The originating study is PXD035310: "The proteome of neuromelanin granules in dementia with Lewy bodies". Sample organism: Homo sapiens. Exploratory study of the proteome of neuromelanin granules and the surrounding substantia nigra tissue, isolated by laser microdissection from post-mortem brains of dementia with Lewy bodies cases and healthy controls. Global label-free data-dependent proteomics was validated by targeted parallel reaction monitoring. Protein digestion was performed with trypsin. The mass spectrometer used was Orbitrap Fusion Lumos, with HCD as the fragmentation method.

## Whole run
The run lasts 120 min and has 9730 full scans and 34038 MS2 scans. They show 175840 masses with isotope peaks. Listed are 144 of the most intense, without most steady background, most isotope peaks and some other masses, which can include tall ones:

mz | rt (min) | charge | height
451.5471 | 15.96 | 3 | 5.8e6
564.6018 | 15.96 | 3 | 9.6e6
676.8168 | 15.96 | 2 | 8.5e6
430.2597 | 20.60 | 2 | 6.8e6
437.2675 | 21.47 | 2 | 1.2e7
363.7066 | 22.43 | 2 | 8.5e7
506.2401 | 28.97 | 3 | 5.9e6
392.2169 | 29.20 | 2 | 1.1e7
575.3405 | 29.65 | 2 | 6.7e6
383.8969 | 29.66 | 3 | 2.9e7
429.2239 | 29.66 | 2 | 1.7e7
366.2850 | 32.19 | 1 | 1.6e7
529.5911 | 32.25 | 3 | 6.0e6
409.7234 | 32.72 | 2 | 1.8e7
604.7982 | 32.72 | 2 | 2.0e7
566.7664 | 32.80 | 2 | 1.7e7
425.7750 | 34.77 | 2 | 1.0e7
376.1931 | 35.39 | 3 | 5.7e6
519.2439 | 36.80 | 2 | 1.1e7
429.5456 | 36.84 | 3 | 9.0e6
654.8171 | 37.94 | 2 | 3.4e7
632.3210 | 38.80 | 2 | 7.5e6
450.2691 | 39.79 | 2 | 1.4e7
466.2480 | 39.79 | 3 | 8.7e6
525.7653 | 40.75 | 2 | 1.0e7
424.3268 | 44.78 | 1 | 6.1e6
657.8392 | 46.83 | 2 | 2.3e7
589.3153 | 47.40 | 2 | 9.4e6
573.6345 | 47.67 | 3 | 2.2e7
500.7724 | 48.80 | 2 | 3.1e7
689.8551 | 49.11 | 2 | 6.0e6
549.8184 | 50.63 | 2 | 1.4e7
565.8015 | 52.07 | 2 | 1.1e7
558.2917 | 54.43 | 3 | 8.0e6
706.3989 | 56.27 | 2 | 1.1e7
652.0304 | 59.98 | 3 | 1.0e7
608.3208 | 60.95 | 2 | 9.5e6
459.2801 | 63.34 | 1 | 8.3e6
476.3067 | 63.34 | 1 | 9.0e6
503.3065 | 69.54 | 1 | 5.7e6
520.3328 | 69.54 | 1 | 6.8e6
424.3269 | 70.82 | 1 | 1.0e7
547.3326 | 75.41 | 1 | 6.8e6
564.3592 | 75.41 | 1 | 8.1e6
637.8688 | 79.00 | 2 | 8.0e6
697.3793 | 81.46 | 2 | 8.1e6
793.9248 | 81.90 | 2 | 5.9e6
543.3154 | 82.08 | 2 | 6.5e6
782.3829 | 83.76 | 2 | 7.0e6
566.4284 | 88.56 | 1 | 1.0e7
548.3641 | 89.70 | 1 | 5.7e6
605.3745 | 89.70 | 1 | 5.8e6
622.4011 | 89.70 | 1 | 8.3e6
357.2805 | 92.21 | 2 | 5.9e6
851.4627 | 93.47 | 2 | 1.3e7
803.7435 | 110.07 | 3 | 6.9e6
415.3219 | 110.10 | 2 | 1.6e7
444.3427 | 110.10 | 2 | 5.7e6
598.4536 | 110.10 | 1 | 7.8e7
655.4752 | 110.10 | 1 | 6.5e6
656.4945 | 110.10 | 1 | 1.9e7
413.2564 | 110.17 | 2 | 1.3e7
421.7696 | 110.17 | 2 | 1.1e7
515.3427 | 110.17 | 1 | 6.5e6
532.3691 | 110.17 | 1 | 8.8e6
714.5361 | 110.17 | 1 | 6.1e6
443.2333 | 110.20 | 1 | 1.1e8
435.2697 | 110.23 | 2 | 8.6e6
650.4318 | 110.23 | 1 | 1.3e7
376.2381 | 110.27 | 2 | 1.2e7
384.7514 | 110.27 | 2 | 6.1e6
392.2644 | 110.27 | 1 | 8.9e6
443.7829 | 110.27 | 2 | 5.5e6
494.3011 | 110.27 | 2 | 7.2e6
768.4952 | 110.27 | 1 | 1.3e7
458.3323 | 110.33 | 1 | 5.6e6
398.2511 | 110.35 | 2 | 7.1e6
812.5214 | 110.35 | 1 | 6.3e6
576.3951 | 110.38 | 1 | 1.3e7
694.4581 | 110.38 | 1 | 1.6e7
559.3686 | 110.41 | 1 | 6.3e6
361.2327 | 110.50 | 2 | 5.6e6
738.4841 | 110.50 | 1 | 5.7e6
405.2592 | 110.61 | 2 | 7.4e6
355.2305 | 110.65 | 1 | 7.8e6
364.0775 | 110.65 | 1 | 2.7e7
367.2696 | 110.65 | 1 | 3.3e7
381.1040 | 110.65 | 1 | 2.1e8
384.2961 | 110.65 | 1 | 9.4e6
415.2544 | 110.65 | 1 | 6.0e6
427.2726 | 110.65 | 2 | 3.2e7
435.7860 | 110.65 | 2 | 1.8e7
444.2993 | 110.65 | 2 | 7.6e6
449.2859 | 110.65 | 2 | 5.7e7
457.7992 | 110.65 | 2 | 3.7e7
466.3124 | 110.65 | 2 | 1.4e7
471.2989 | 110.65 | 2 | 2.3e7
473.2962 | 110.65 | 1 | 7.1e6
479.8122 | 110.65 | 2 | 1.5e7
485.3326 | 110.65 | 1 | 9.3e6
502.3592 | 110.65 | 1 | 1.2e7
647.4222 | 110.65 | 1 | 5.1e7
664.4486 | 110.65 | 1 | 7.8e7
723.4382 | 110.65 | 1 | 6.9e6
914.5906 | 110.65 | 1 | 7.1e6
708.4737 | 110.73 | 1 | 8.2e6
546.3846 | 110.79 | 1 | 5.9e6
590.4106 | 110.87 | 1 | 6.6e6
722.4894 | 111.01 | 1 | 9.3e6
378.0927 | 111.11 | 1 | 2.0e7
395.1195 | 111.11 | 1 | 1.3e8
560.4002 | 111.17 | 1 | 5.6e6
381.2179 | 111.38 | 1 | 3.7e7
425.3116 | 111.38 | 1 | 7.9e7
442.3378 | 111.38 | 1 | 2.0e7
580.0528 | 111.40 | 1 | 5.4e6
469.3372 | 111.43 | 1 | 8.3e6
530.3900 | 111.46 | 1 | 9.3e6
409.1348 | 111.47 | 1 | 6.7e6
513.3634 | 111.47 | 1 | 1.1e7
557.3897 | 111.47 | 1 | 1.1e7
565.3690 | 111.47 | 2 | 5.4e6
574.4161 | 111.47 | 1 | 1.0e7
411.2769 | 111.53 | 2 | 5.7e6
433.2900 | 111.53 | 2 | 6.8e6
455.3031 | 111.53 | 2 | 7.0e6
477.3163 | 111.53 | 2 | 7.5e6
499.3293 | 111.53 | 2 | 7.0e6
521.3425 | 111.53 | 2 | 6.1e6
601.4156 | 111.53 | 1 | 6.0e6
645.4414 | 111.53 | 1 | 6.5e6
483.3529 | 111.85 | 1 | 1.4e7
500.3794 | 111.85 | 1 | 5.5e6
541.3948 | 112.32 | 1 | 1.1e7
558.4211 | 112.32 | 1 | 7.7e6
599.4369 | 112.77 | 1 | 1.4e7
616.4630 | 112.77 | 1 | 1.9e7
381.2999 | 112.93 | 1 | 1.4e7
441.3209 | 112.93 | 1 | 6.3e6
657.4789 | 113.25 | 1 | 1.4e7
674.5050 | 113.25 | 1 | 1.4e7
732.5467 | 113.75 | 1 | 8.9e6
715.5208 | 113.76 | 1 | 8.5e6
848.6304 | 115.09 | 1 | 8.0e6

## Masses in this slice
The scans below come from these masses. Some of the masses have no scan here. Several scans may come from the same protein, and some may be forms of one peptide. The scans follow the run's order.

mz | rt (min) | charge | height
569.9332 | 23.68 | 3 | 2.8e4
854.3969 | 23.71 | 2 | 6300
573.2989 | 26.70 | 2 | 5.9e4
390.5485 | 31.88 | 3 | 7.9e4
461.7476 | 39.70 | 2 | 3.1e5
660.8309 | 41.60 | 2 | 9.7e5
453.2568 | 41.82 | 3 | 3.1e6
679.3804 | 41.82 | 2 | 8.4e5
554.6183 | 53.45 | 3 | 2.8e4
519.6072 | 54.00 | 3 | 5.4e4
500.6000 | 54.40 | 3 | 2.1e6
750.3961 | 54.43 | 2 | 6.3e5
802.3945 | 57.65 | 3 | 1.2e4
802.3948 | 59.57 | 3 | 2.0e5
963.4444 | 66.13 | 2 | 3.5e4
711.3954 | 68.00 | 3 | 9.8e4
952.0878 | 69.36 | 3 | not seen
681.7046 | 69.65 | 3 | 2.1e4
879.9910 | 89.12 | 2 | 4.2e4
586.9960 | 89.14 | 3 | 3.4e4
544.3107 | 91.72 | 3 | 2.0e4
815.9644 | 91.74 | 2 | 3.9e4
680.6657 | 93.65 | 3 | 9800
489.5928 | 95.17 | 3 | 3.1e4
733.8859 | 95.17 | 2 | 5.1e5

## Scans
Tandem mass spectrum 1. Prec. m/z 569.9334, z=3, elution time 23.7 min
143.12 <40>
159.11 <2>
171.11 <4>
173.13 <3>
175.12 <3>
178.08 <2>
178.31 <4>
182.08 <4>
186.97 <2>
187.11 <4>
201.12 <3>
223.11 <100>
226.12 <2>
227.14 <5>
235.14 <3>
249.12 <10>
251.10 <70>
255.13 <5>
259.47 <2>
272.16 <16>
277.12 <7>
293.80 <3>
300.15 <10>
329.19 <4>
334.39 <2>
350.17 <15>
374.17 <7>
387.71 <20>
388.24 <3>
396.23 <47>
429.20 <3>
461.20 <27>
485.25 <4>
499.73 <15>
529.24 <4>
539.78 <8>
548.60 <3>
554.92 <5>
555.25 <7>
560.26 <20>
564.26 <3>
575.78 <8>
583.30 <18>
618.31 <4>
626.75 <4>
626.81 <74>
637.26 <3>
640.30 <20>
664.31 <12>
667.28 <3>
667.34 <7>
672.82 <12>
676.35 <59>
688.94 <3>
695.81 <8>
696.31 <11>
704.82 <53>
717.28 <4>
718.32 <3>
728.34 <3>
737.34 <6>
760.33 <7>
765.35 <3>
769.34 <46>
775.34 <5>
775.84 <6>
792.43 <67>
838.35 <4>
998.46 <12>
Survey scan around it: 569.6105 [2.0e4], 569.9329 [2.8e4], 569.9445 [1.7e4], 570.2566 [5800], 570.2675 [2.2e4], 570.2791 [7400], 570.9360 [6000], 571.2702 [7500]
Match: (cam)-LEEEGQSLKDEM(ox)AR (confidence 85%); something unlisted (confidence 15%)
From: Glial fibrillary acidic protein (GFAP, P14136)
Fragment assignments: 704.82 [y12++] | 769.34 [y13++] | 143.12 [a1] | 640.30 [y11++] | 272.16 [a2] | 672.82 [y12-CH4SO++] | 696.31 [y12-NH3++] | 300.15 [b2] | 695.81 [y12-H2O++] | 575.78 [y10++] | 760.33 [y13-H2O++] | 737.34 [y13-CH4SO++] | 329.19 [y3-CH4SO] | 171.11 [b1] | 564.26 [parent-NH3+++] | 637.26 [y5] | 548.60 [parent-CH4SO+++] | 765.35 [y6] | 429.20 [b3] | 175.12 [y1]

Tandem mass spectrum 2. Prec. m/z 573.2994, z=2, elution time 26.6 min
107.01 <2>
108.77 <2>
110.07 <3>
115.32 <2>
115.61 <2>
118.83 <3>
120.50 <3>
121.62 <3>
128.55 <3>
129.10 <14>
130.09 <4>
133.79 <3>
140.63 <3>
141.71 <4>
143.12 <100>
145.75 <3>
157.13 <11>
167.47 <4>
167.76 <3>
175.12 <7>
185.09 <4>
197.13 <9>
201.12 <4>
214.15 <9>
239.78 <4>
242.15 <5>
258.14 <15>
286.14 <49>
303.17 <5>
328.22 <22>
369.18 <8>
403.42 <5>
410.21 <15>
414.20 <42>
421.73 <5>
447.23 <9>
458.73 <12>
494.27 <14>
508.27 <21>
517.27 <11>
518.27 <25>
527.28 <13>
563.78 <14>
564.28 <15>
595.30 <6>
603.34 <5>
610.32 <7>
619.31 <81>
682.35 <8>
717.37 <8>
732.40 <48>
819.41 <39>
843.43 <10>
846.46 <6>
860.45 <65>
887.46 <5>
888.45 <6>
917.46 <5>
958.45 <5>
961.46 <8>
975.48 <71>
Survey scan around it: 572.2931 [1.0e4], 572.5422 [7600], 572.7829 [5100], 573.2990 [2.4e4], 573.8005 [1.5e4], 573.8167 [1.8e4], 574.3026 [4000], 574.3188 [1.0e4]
Match: (cam)-LDQLTANSAR (confidence 85%); something unlisted (confidence 15%)
From: Glial fibrillary acidic protein (GFAP, P14136)
Fragment assignments: 143.12 [a1] | 619.31 [y6] | 975.48 [y9] | 860.45 [y8] | 286.14 [b2] | 732.40 [y7] | 414.20 [b3] | 518.27 [y5] | 258.14 [a2] | 527.28 [b4] | 843.43 [y8-NH3] | 447.23 [y4] | 214.15 [internal QL-CO] | 610.32 [b5-H2O] | 175.12 [y1] | 242.15 [internal QL] | 421.73 [y8-H2O++] | 958.45 [y9-NH3]

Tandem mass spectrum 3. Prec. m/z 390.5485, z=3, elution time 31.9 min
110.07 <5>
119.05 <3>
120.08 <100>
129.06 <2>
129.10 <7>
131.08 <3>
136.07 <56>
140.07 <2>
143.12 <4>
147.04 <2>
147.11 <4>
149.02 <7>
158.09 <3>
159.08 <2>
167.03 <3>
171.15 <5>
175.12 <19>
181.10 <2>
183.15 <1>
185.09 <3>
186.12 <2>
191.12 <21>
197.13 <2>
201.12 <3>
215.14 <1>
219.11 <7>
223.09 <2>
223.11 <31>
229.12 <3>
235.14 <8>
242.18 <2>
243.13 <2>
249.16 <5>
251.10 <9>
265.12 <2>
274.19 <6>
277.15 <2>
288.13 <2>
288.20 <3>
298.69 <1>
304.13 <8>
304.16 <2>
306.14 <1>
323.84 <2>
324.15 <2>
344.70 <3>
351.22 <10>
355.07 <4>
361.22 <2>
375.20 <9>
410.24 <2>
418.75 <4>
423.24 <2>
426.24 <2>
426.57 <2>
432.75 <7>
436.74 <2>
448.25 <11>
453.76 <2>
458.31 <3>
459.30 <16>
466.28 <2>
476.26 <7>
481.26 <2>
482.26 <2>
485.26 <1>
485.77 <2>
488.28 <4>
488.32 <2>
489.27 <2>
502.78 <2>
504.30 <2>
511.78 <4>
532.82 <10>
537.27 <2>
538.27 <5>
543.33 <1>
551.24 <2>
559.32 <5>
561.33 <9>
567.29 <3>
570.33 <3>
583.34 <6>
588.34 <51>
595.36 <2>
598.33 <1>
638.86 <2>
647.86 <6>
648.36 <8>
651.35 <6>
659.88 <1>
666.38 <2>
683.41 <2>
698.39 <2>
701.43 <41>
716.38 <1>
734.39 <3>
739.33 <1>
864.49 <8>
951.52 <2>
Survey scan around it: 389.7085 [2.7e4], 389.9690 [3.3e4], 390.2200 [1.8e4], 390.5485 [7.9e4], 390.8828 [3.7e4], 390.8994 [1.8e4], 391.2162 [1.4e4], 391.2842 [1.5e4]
Match: FASYIEK(cam)VR (confidence 75%); something unlisted (confidence 25%)
From: Glial fibrillary acidic protein (GFAP, P14136), if the peptide is right
Fragment assignments: 120.08 [F immonium] | 136.07 [Y immonium] | 588.34 [y4] | 701.43 [y5] | 223.11 [internal SY-CO] | 191.12 [a2] | 175.12 [y1] | 459.30 [y3] | 351.22 [y5++] | 251.10 [internal SY] | 864.49 [y6] | 432.75 [y6++] | 476.26 [y7++] | 219.11 [b2] | 274.19 [y2] | 249.16 [internal YI-CO] | 511.78 [y8++] | 570.33 [y4-H2O] | 131.08 [internal AS-CO] | 158.09 [y1-NH3] | 159.08 [internal AS] | 277.15 [internal YI] | 288.13 [b3-H2O] | 243.13 [internal IE] | 502.78 [y8-H2O++] | 951.52 [y7] | 215.14 [internal IE-CO] | 306.14 [b3]

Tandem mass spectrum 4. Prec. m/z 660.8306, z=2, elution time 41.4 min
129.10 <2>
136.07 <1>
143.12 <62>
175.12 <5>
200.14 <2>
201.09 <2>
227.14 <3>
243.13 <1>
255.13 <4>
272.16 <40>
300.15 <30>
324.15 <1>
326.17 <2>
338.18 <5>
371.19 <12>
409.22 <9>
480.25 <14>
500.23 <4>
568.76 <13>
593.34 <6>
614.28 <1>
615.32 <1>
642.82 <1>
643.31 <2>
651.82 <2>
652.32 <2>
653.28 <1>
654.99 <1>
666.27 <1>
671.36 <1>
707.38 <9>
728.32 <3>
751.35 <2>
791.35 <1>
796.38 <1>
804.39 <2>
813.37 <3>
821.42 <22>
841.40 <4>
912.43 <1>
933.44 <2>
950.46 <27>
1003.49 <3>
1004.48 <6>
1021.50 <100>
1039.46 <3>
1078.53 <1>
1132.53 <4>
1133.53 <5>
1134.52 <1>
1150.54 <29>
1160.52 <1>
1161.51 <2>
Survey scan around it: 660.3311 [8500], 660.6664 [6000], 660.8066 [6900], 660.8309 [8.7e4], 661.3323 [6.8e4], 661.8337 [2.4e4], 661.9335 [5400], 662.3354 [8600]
Match: (cam)-LEAENNLAAYR (confidence 80%); something unlisted (confidence 20%)
From: Glial fibrillary acidic protein (GFAP, P14136), if the peptide is right
Fragment assignments: 1021.50 [y9] | 143.12 [a1] | 272.16 [a2] | 300.15 [b2] | 1150.54 [y10] | 950.46 [y8] | 821.42 [y7] | 480.25 [y4] | 371.19 [b3] | 409.22 [y3] | 707.38 [y6] | 1004.48 [y9-NH3] | 593.34 [y5] | 1133.53 [y10-H2O iso1] | 338.18 [y2] | 175.12 [y1] | 1132.53 [y10-H2O] | 500.23 [b4] | 841.40 [b7] | 1003.49 [y9-H2O] | 728.32 [b6] | 804.39 [y7-NH3] | 652.32 [parent-H2O++ iso1] | 651.82 [parent-H2O++] | 201.09 [internal EA] | 933.44 [y8-NH3] | 614.28 [b5] | 912.43 [b8] | 136.07 [Y immonium]

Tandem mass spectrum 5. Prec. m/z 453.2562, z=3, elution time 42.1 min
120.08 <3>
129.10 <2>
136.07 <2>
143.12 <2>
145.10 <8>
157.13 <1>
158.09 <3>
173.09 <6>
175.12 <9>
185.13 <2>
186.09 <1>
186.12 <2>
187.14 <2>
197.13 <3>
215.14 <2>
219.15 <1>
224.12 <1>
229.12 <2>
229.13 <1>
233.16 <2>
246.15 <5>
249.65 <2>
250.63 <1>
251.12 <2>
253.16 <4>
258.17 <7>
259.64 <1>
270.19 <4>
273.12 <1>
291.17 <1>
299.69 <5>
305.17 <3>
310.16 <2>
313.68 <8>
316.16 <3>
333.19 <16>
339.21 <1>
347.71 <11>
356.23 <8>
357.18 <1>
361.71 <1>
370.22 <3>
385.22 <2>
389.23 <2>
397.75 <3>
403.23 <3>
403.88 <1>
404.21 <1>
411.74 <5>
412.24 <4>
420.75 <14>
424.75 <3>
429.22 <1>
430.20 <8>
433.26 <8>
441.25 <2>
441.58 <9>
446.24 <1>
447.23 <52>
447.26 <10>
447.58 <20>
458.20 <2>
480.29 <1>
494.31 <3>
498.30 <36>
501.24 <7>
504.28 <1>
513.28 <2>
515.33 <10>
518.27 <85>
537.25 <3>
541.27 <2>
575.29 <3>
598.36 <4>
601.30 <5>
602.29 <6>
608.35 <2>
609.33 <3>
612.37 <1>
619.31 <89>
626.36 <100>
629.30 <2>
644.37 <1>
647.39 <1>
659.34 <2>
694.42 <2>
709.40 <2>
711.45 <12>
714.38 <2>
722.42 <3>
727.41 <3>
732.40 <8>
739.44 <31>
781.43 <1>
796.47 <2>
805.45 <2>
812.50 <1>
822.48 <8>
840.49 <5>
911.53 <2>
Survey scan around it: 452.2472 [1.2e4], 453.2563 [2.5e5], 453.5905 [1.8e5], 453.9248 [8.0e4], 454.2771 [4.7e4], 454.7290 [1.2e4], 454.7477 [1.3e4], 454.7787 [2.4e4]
Compared with scan 2, the neutral mass is about 212.16 Da heavier. Recurring here: that scan's y1, y4, y5, y6 and y7. Shifted by that mass: scan 2's b2 to 498.30 (b4 here), b3 to 626.36 (b5 here), b4 to 739.44 (b6 here).
Match: LRLDQLTANSAR (confidence 99%)
From: Glial fibrillary acidic protein (GFAP, P14136)
Fragment assignments: 626.36 [b5] | 619.31 [y6] | 518.27 [y5] | 447.23 [y4] | 498.30 [b4] | 739.44 [b6] | 333.19 [y3] | 420.75 [b7++] | 711.45 [a6] | 175.12 [y1] | 313.68 [b5++] | 732.40 [y7] | 430.20 [y4-NH3] | 145.10 [internal TA-CO] | 822.48 [b7-H2O] | 501.24 [y5-NH3] | 602.29 [y6-NH3] | 173.09 [internal TA] | 411.74 [b7-H2O++] | 840.49 [b7] | 246.15 [y2] | 601.30 [y6-H2O] | 412.24 [b7-NH3++] | 253.16 [b2-NH3] | 598.36 [a5] | 270.19 [b2] | 609.33 [b5-NH3] | 722.42 [b6-NH3] | 197.13 [internal LT-H2O] | 305.17 [b5-NH3++] | 158.09 [y1-NH3] | 316.16 [y3-NH3] | 370.22 [b6++] | 310.16 [y6++] | 215.14 [internal LT] | 714.38 [y7-H2O] | 513.28 [internal RLDQ] | 249.65 [b4++] | 385.22 [internal RLD] | 251.12 [y5-NH3++] | 229.12 [internal LD] | 911.53 [b8] | 187.14 [internal LT-CO] | 608.35 [b5-H2O] | 186.09 [internal AN] | 259.64 [y5++] | 357.18 [internal LDQ] | 229.13 [y2-NH3] | 429.22 [y4-H2O] | 480.29 [b4-H2O] | 812.50 [a7] | 224.12 [y4++] | 361.71 [b6-NH3++] | 273.12 [internal ANS] | 504.28 [b9-H2O++] | 250.63 [y5-H2O++]

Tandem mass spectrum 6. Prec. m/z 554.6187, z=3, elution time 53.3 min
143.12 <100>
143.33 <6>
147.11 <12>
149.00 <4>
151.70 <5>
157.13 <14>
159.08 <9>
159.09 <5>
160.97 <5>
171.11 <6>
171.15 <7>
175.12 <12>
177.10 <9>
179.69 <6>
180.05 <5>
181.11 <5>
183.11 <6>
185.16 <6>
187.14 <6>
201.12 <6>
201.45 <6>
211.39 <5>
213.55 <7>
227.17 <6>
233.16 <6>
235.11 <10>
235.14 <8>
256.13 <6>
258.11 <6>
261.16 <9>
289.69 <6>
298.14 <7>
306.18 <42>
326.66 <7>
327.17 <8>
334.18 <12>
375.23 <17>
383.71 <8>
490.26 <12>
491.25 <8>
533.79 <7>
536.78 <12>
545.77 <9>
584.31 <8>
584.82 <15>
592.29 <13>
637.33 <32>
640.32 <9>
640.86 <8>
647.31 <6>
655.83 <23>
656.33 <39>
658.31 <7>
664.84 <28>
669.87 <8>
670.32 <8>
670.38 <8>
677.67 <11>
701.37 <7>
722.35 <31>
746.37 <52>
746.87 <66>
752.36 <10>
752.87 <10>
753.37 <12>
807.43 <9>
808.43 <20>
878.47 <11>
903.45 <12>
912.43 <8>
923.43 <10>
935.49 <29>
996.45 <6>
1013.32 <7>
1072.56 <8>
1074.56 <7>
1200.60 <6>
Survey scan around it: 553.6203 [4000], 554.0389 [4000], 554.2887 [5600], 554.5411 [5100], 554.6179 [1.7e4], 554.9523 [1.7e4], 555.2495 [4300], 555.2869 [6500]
Match: (cam)-LYQQHGAGLFDVTR (confidence 80%); something unlisted (confidence 20%)
From: Tripeptidyl-peptidase 1 (TPP1, O14773), if the peptide is right
Fragment assignments: 143.12 [a1] | 746.87 [y13++ iso1] | 746.37 [y13++] | 306.18 [a2] | 656.33 [y12-NH3++] | 637.33 [y5] | 935.49 [y9] | 664.84 [y12++] | 655.83 [y12-H2O++] | 375.23 [y3] | 592.29 [y11-NH3++] | 490.26 [y4] | 175.12 [y1] | 536.78 [y10++] | 334.18 [b2] | 878.47 [y8] | 261.16 [internal LF] | 807.43 [y7] | 912.43 [b8] | 1072.56 [y10] | 171.11 [b1] | 1200.60 [y11] | 183.11 [internal VT-H2O] | 233.16 [internal LF-CO] | 201.12 [internal VT]

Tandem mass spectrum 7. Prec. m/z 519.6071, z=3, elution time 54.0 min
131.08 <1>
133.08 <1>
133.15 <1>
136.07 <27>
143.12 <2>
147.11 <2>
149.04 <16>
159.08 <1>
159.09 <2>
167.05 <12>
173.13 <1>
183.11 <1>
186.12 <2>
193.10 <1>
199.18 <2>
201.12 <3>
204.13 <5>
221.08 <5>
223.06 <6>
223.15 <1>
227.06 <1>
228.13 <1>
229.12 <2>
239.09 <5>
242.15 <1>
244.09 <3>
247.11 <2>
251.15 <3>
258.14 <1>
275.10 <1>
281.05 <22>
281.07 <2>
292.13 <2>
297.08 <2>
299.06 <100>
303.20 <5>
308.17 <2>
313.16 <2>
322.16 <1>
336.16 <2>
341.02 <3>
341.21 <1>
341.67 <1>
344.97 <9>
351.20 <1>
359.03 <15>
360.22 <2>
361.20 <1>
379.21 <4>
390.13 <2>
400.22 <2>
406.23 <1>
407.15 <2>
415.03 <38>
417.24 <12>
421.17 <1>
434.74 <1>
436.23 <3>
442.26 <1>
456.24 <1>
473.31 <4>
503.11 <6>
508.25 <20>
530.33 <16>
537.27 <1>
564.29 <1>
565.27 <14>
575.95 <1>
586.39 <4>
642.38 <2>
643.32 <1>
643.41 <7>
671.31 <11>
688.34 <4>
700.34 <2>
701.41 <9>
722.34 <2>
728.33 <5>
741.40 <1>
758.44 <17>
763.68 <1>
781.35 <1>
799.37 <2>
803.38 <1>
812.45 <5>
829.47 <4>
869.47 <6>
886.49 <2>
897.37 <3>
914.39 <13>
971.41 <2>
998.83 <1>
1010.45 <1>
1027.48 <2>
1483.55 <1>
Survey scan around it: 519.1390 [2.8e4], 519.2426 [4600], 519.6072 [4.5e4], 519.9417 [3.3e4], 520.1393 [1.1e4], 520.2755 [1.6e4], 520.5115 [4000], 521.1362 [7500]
Match: no reliable match

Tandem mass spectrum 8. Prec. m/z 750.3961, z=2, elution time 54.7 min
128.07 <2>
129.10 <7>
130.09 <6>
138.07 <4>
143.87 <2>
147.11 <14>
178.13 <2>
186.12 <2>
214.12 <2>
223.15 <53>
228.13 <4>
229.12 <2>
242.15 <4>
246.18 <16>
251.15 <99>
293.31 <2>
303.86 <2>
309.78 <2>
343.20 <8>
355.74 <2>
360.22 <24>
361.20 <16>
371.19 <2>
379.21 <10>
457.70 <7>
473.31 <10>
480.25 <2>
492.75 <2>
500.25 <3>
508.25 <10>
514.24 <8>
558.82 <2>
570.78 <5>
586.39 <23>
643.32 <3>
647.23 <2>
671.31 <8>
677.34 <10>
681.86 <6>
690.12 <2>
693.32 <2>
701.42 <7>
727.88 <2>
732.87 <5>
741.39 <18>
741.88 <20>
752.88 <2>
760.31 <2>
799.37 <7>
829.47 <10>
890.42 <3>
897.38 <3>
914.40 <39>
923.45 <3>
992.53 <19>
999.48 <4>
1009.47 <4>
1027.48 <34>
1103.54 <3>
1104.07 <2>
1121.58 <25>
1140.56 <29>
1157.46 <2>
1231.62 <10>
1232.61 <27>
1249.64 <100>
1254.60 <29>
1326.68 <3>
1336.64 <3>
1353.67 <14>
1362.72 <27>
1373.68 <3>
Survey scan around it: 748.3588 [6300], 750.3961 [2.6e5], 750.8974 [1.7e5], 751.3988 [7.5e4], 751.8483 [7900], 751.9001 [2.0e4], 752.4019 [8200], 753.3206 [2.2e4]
Match: HLQEYQDLLNVK (confidence 99%)
From: Glial fibrillary acidic protein (GFAP, P14136)
Fragment assignments: 1249.64 [y10] | 251.15 [b2] | 223.15 [a2] | 914.40 [b7] | 1027.48 [b8] | 1140.56 [b9] | 1254.60 [b10] | 1362.72 [y11] | 1232.61 [y10-NH3] | 1121.58 [y9] | 360.22 [y3] | 586.39 [y5] | 741.88 [parent-NH3++] | 992.53 [y8] | 741.39 [parent-H2O++] | 246.18 [y2] | 361.20 [b3-H2O] | 147.11 [y1] | 1353.67 [b11] | 677.34 [b11++] | 473.31 [y4] | 379.21 [b3] | 1231.62 [y10-H2O] | 829.47 [y7] | 508.25 [b4] | 514.24 [b8++] | 671.31 [b5] | 343.20 [y3-NH3] | 701.42 [y6] | 457.70 [b7++] | 129.10 [y1-H2O] | 799.37 [b6] | 681.86 [y11++] | 130.09 [y1-NH3] | 570.78 [b9++] | 1009.47 [b8-H2O] | 228.13 [internal LN] | 999.48 [a8] | 242.15 [internal LQ] | 643.32 [a5] | 1336.64 [b11-NH3] | 186.12 [internal NV-CO] | 371.19 [internal LQE] | 480.25 [a4] | 214.12 [internal NV] | 229.12 [internal DL]

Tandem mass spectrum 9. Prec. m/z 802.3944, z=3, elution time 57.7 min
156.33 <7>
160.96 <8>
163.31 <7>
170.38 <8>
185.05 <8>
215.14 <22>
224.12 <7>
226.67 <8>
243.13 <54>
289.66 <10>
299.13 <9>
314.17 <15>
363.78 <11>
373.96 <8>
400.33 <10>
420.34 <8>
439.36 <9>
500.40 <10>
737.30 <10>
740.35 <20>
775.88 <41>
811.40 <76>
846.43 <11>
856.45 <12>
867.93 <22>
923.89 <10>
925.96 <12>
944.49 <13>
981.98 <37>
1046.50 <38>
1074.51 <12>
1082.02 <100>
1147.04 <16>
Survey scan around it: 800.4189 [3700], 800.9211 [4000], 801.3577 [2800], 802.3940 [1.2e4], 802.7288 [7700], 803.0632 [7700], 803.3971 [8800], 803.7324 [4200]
Match: LEAENNLAAYRQE(cam)ADEATLAR (confidence 35%); something unlisted (confidence 65%)
From: Glial fibrillary acidic protein (GFAP, P14136), if the peptide is right
Fragment assignments: 1082.02 [y19++] | 811.40 [y14++] | 243.13 [b2] | 775.88 [y13++] | 1046.50 [y18++] | 981.98 [y17++] | 215.14 [a2] | 867.93 [y15++] | 740.35 [y12++] | 314.17 [b3] | 846.43 [y8]

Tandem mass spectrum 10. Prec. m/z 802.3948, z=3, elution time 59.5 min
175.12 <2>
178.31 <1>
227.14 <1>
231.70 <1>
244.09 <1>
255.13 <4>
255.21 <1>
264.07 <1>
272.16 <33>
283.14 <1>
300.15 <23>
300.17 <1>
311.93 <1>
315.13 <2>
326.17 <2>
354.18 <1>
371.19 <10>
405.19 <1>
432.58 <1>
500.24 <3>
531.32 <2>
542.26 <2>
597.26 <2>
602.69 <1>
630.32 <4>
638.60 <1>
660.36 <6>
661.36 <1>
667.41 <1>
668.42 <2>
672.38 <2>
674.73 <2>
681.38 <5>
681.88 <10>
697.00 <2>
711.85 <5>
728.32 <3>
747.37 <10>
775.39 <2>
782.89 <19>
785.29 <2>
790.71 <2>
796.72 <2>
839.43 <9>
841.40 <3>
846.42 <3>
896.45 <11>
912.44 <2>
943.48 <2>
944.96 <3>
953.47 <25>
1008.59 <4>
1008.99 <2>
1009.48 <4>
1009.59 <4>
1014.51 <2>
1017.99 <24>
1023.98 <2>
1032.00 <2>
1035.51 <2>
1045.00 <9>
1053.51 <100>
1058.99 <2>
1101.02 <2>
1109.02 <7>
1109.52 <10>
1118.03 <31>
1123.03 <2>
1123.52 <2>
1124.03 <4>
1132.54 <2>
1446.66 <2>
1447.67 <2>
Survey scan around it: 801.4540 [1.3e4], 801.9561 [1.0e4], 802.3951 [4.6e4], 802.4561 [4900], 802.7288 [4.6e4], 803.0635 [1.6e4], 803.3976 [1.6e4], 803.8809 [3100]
Match: (cam)-LEAENNLAAYRQEADEATLAR (confidence 80%); something unlisted (confidence 20%)
From: Glial fibrillary acidic protein (GFAP, P14136), if the peptide is right
Fragment assignments: 1053.51 [y19++] | 272.16 [a2] | 1118.03 [y20++] | 953.47 [y17++] | 1017.99 [y18++] | 300.15 [b2] | 782.89 [y14++] | 896.45 [y16++] | 1109.52 [y20-NH3++] | 747.37 [y13++] | 371.19 [b3] | 839.43 [y15++] | 1045.00 [y19-NH3++] | 1109.02 [y20-H2O++] | 660.36 [y6] | 711.85 [y12++] | 630.32 [y11++] | 1009.48 [y18-NH3++] | 944.96 [y17-NH3++] | 500.24 [b4] | 728.32 [b6] | 846.42 [y8] | 841.40 [b7] | 1023.98 [b18++] | 175.12 [y1] | 796.72 [parent-NH3+++] | 912.44 [b8] | 315.13 [internal AEN] | 775.39 [y7] | 531.32 [y5] | 1008.99 [y18-H2O++] | 244.09 [internal EN]

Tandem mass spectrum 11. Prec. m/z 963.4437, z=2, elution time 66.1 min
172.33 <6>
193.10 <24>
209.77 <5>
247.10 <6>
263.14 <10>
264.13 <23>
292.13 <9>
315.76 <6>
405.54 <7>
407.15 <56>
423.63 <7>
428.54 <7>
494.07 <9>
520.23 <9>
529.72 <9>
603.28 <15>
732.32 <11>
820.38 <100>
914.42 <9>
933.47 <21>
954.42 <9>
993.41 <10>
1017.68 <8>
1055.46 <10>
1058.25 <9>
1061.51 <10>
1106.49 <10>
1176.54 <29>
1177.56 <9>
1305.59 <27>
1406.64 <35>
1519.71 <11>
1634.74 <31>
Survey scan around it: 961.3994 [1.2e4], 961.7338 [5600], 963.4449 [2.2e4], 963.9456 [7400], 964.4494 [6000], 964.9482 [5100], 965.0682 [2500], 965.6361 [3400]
Match: (cam)-YADLTEDQLPSC(cam)ESLK (confidence 35%); something unlisted (confidence 65%)
From: Phosphoglycerate mutase 1 (PGAM1, P18669), if the peptide is right
Fragment assignments: 820.38 [y7] | 407.15 [b3] | 1406.64 [y12] | 1634.74 [y14] | 1176.54 [y10] | 1305.59 [y11] | 193.10 [a1] | 264.13 [a2] | 933.47 [y8] | 603.28 [b5-H2O] | 1519.71 [y13] | 732.32 [b6-H2O] | 1106.49 [b9] | 993.41 [b8] | 292.13 [b2] | 954.42 [parent-H2O++] | 520.23 [b4]

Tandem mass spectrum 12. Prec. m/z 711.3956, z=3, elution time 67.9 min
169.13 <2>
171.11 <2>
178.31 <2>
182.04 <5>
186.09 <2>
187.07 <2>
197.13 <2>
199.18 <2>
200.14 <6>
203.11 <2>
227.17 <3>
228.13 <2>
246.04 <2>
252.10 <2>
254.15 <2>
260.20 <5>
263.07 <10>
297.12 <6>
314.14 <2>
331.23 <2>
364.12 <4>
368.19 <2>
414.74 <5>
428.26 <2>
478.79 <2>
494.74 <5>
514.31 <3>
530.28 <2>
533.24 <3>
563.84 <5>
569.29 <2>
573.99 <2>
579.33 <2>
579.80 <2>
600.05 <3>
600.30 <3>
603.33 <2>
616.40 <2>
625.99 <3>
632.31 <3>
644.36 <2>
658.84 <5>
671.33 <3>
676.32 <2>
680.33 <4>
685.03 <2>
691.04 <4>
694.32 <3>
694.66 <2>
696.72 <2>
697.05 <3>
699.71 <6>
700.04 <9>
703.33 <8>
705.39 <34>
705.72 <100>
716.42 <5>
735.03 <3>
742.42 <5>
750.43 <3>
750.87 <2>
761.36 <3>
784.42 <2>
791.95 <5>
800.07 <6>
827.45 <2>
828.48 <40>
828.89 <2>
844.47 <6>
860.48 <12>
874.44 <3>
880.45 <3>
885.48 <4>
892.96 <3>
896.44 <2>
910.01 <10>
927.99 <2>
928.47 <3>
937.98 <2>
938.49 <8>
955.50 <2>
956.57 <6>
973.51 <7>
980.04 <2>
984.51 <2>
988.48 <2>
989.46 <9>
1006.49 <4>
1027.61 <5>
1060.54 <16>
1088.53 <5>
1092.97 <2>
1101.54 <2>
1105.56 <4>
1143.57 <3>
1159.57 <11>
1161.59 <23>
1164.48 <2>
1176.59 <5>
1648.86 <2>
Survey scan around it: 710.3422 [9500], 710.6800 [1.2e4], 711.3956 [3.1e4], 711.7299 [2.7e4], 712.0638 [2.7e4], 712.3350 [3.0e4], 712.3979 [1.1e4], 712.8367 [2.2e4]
Match: (cam)-QQVHVELDVAKPDLTAALK (confidence 60%); something unlisted (confidence 40%)
From: Glial fibrillary acidic protein (GFAP, P14136), if the peptide is right
Fragment assignments: 705.72 [parent-NH3+++] | 828.48 [y8] | 705.39 [parent-H2O+++] | 860.48 [y16++] | 1159.57 [b10-NH3] | 910.01 [y17++] | 989.46 [b8-NH3] | 200.14 [internal AK] | 297.12 [b2-NH3] | 956.57 [y9] | 791.95 [y15++] | 414.74 [y8++] | 563.84 [y11++] | 1088.53 [b9-NH3] | 1176.59 [b10] | 260.20 [y2] | 1027.61 [y10] | 494.74 [b8-H2O++] | 742.42 [y14++] | 1006.49 [b8] | 1105.56 [b9] | 632.31 [b5-NH3] | 514.31 [y10++] | 761.36 [b6-NH3] | 874.44 [b7-NH3] | 892.96 [b16-NH3++] | 928.47 [b17-NH3++] | 533.24 [b4-NH3] | 478.79 [y9++] | 573.99 [y16+++] | 988.48 [b8-H2O] | 228.13 [internal QV] | 579.80 [b10-H2O++] | 171.11 [internal VA] | 569.29 [internal PDLTAA] | 927.99 [b17-H2O++] | 186.09 [b1] | 331.23 [y3] | 314.14 [b2] | 616.40 [y6]

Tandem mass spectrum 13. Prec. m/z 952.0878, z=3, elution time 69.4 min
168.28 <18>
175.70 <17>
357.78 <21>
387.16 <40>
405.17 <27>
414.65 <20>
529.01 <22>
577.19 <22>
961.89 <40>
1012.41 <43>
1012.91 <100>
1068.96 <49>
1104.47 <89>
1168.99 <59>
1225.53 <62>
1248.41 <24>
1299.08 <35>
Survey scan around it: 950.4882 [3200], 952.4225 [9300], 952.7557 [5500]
Match: EQFLEAITVSAGDEEEEEDGSREER (confidence 90%)
From: Sodium/calcium exchanger 2 (SLC8A2, Q9UPR5)
Fragment assignments: 1012.91 [y18++ iso1] | 1104.47 [y20++] | 1225.53 [y22++] | 1168.99 [y21++] | 1068.96 [y19++] | 1012.41 [y18++] | 387.16 [b3-H2O] | 961.89 [y17++] | 1299.08 [y23++] | 405.17 [b3]

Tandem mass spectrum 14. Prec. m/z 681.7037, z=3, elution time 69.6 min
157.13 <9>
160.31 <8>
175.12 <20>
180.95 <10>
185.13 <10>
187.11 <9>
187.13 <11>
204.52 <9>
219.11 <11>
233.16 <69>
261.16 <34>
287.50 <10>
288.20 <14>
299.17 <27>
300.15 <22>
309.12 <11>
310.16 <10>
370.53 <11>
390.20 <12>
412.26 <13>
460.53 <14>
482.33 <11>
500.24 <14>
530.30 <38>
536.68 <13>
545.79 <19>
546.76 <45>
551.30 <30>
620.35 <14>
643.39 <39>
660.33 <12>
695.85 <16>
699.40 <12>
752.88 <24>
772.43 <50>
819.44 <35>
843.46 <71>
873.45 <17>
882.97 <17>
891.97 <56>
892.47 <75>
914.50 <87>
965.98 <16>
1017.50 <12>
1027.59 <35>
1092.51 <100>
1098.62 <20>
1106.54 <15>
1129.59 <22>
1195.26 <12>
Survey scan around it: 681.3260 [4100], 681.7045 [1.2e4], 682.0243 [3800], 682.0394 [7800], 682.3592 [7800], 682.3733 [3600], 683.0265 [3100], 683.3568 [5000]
Match: FLEQQNK(cam)ALAAELNQLR (confidence 70%); something unlisted (confidence 30%)
From: Glial fibrillary acidic protein (GFAP, P14136), if the peptide is right
Fragment assignments: 914.50 [y8] | 892.47 [y15++ iso1] | 843.46 [y7] | 233.16 [a2] | 891.97 [y15++] | 772.43 [y6] | 643.39 [y5] | 530.30 [y4] | 1027.59 [y9] | 261.16 [b2] | 1129.59 [b9] | 1098.62 [y10] | 175.12 [y1] | 882.97 [y15-H2O++] | 288.20 [y2] | 500.24 [b4-H2O] | 699.40 [y12++] | 390.20 [b3] | 185.13 [internal AL] | 157.13 [internal AL-CO]

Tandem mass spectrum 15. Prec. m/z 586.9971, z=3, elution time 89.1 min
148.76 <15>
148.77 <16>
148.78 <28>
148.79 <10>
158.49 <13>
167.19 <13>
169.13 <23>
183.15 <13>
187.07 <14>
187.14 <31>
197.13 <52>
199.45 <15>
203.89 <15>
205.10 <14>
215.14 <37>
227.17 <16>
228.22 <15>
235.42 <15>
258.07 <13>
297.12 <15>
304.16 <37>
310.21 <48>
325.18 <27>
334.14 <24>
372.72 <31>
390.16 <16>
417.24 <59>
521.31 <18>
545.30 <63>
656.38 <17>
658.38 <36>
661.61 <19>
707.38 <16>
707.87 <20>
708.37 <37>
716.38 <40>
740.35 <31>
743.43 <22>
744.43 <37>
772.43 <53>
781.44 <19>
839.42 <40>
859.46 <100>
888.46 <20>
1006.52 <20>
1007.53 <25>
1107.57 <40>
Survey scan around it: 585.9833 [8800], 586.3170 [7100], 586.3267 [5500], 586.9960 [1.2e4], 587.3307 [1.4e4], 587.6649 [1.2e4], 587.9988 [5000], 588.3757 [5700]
Match: ITIPVQTFSNLQIRE (confidence 99%)
From: Glial fibrillary acidic protein (GFAP, P14136)
Fragment assignments: 859.46 [y7] | 545.30 [y4] | 417.24 [y3] | 772.43 [y6] | 197.13 [b2-H2O] | 310.21 [b3-H2O] | 1107.57 [y9] | 716.38 [y12++] | 304.16 [y2] | 215.14 [b2] | 658.38 [y5] | 187.14 [a2] | 325.18 [internal PVQ] | 1007.53 [y8 iso1] | 1006.52 [y8] | 707.87 [y12-NH3++] | 707.38 [y12-H2O++]

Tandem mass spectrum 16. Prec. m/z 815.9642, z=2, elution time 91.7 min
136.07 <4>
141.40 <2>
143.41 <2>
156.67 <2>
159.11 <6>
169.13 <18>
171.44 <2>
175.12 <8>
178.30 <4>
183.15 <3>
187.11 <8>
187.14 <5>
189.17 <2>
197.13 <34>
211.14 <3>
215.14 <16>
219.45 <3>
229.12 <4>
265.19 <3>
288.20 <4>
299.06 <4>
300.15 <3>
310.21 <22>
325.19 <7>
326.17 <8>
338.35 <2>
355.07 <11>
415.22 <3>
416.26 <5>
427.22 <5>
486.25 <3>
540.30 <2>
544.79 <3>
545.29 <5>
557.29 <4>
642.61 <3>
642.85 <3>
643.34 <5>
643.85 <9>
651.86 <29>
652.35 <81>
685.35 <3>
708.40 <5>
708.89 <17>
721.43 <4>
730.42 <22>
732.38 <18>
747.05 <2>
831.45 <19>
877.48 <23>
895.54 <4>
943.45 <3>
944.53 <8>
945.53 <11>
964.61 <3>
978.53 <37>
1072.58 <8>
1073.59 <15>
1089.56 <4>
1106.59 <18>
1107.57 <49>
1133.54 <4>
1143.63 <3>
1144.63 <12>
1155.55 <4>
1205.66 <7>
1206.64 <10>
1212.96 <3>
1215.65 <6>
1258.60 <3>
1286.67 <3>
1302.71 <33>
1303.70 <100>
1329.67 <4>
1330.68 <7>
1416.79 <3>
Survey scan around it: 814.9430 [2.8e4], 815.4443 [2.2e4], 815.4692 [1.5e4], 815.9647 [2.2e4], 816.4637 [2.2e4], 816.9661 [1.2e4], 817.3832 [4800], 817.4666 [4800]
Match: ITIPVQ(deam)TFSNLQIR (confidence 98%)
From: Glial fibrillary acidic protein (GFAP, P14136)
Fragment assignments: 1303.70 [y11] | 652.35 [y11++] | 1107.57 [y9] | 978.53 [y8] | 197.13 [b2-H2O] | 877.48 [y7] | 730.42 [y6] | 310.21 [b3-H2O] | 708.89 [y12++] | 215.14 [b2] | 1206.64 [y10] | 175.12 [y1] | 326.17 [internal PVQ(deam)] | 1215.65 [b11] | 187.14 [a2] | 427.22 [internal PVQ(deam)T] | 416.26 [y3] | 643.34 [y11-H2O++] | 229.12 [internal VQ(deam)] | 288.20 [y2] | 1089.56 [y9-H2O] | 1416.79 [y12] | 1286.67 [y11-NH3] | 183.15 [internal IP-CO] | 211.14 [internal IP]

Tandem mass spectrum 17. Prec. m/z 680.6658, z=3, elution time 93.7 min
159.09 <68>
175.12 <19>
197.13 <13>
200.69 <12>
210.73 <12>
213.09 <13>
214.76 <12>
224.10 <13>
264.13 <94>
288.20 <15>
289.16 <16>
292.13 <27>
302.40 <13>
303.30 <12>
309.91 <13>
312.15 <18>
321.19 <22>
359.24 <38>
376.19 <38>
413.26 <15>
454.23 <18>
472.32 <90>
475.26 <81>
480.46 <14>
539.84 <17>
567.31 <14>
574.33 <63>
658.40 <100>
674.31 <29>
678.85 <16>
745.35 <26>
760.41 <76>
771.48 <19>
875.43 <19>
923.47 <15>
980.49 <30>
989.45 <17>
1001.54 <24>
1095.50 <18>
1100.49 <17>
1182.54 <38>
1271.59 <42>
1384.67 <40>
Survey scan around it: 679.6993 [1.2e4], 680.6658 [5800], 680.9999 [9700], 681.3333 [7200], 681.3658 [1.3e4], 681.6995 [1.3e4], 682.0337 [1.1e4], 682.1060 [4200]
Match: (cam)-AYPDVAALSDGYWVVSNR (confidence 55%); something unlisted (confidence 45%)
From: Tripeptidyl-peptidase 1 (TPP1, O14773), if the peptide is right
Fragment assignments: 264.13 [a2] | 475.26 [y4] | 760.41 [y6] | 159.09 [W immonium] | 574.33 [y5] | 1182.54 [y10] | 376.19 [y3] | 980.49 [y8] | 674.31 [b6] | 292.13 [b2] | 745.35 [b7] | 175.12 [y1] | 1095.50 [y9] | 454.23 [internal PDVAA] | 312.15 [internal PDV] | 289.16 [y2] | 923.47 [y7] | 567.31 [internal PDVAAL] | 213.09 [internal PD]

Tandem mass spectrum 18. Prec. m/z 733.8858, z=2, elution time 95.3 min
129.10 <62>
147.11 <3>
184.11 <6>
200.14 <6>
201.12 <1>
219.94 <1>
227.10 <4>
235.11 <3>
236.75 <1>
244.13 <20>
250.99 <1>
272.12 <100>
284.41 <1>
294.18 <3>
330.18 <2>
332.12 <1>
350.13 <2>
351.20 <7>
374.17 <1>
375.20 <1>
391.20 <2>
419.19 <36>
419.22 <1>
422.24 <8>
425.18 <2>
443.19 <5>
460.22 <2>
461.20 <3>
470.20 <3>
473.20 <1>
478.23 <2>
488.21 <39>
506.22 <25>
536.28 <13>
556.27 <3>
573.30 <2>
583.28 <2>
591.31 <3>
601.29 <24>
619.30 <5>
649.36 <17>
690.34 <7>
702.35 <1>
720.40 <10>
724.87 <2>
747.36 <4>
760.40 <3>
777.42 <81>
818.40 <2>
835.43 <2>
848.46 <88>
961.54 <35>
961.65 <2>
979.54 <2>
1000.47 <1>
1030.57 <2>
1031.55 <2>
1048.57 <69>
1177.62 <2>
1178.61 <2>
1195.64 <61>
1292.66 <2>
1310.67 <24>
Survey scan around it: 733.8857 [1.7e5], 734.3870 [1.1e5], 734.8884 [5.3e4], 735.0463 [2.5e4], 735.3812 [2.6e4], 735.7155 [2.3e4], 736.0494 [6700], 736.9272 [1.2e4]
Match: (cam)-VDFSLAGALNAGFK (confidence 90%)
From: Glial fibrillary acidic protein (GFAP, P14136)
Fragment assignments: 272.12 [b2] | 848.46 [y9] | 777.42 [y8] | 1048.57 [y11] | 129.10 [a1] | 1195.64 [y12] | 488.21 [b4-H2O] | 419.19 [b3] | 961.54 [y10] | 506.22 [b4] | 1310.67 [y13] | 601.29 [b5-H2O] | 244.13 [a2] | 649.36 [y6] | 536.28 [y5] | 720.40 [y7] | 422.24 [y4] | 690.34 [b6] | 351.20 [y3] | 619.30 [b5] | 747.36 [b7] | 147.11 [y1] | 294.18 [y2] | 760.40 [y8-NH3] | 235.11 [internal FS] | 591.31 [a5] | 1292.66 [y13-H2O] | 391.20 [a3] | 724.87 [parent-H2O++] | 1178.61 [y12-NH3] | 1031.55 [y11-NH3] | 818.40 [b8] | 1030.57 [y11-H2O] | 350.13 [internal DFS] | 478.23 [a4] | 419.22 [internal FSLA] | 332.12 [internal DFS-H2O] | 201.12 [internal SL]

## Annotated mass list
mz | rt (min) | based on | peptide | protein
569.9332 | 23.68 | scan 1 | (cam)-LEEEGQSLKDEM(ox)AR | GFAP
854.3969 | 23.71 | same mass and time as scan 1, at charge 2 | (cam)-LEEEGQSLKDEM(ox)AR | GFAP
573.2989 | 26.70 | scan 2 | (cam)-LDQLTANSAR | GFAP
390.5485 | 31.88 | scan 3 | FASYIEK(cam)VR (uncertain) | GFAP, if the peptide is right
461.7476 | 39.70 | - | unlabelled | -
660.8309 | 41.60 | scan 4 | (cam)-LEAENNLAAYR (uncertain) | GFAP, if the peptide is right
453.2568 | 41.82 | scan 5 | LRLDQLTANSAR | GFAP
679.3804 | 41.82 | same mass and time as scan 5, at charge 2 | LRLDQLTANSAR | GFAP
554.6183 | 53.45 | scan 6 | (cam)-LYQQHGAGLFDVTR (uncertain) | TPP1, if the peptide is right
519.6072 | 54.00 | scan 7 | unlabelled | -
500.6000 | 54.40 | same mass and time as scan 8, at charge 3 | HLQEYQDLLNVK | GFAP
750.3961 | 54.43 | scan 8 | HLQEYQDLLNVK | GFAP
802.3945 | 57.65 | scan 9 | LEAENNLAAYRQE(cam)ADEATLAR (only a guess) | GFAP, if the peptide is right
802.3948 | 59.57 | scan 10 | (cam)-LEAENNLAAYRQEADEATLAR (uncertain) | GFAP, if the peptide is right
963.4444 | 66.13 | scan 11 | (cam)-YADLTEDQLPSC(cam)ESLK (only a guess) | PGAM1, if the peptide is right
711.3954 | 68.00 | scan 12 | (cam)-QQVHVELDVAKPDLTAALK (uncertain) | GFAP, if the peptide is right
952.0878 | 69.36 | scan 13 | EQFLEAITVSAGDEEEEEDGSREER | SLC8A2
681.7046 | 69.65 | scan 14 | FLEQQNK(cam)ALAAELNQLR (uncertain) | GFAP, if the peptide is right
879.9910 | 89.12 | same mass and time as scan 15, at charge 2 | ITIPVQTFSNLQIRE | GFAP
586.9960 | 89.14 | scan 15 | ITIPVQTFSNLQIRE | GFAP
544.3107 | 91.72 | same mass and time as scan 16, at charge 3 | ITIPVQ(deam)TFSNLQIR | GFAP
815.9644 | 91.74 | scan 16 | ITIPVQ(deam)TFSNLQIR | GFAP
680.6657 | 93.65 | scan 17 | (cam)-AYPDVAALSDGYWVVSNR (uncertain) | TPP1, if the peptide is right
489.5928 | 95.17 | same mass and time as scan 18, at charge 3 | (cam)-VDFSLAGALNAGFK | GFAP
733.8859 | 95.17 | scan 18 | (cam)-VDFSLAGALNAGFK | GFAP

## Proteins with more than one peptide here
- Scans 1, 2, 5, 8, 15, 16 and 18: 7 peptides of Glial fibrillary acidic protein (GFAP, P14136). These scans cover residues 50-63, 125-136, 331-356 and 377-391 of its 432 residues. Scans 3, 4, 9, 10, 12 and 14 may belong here too.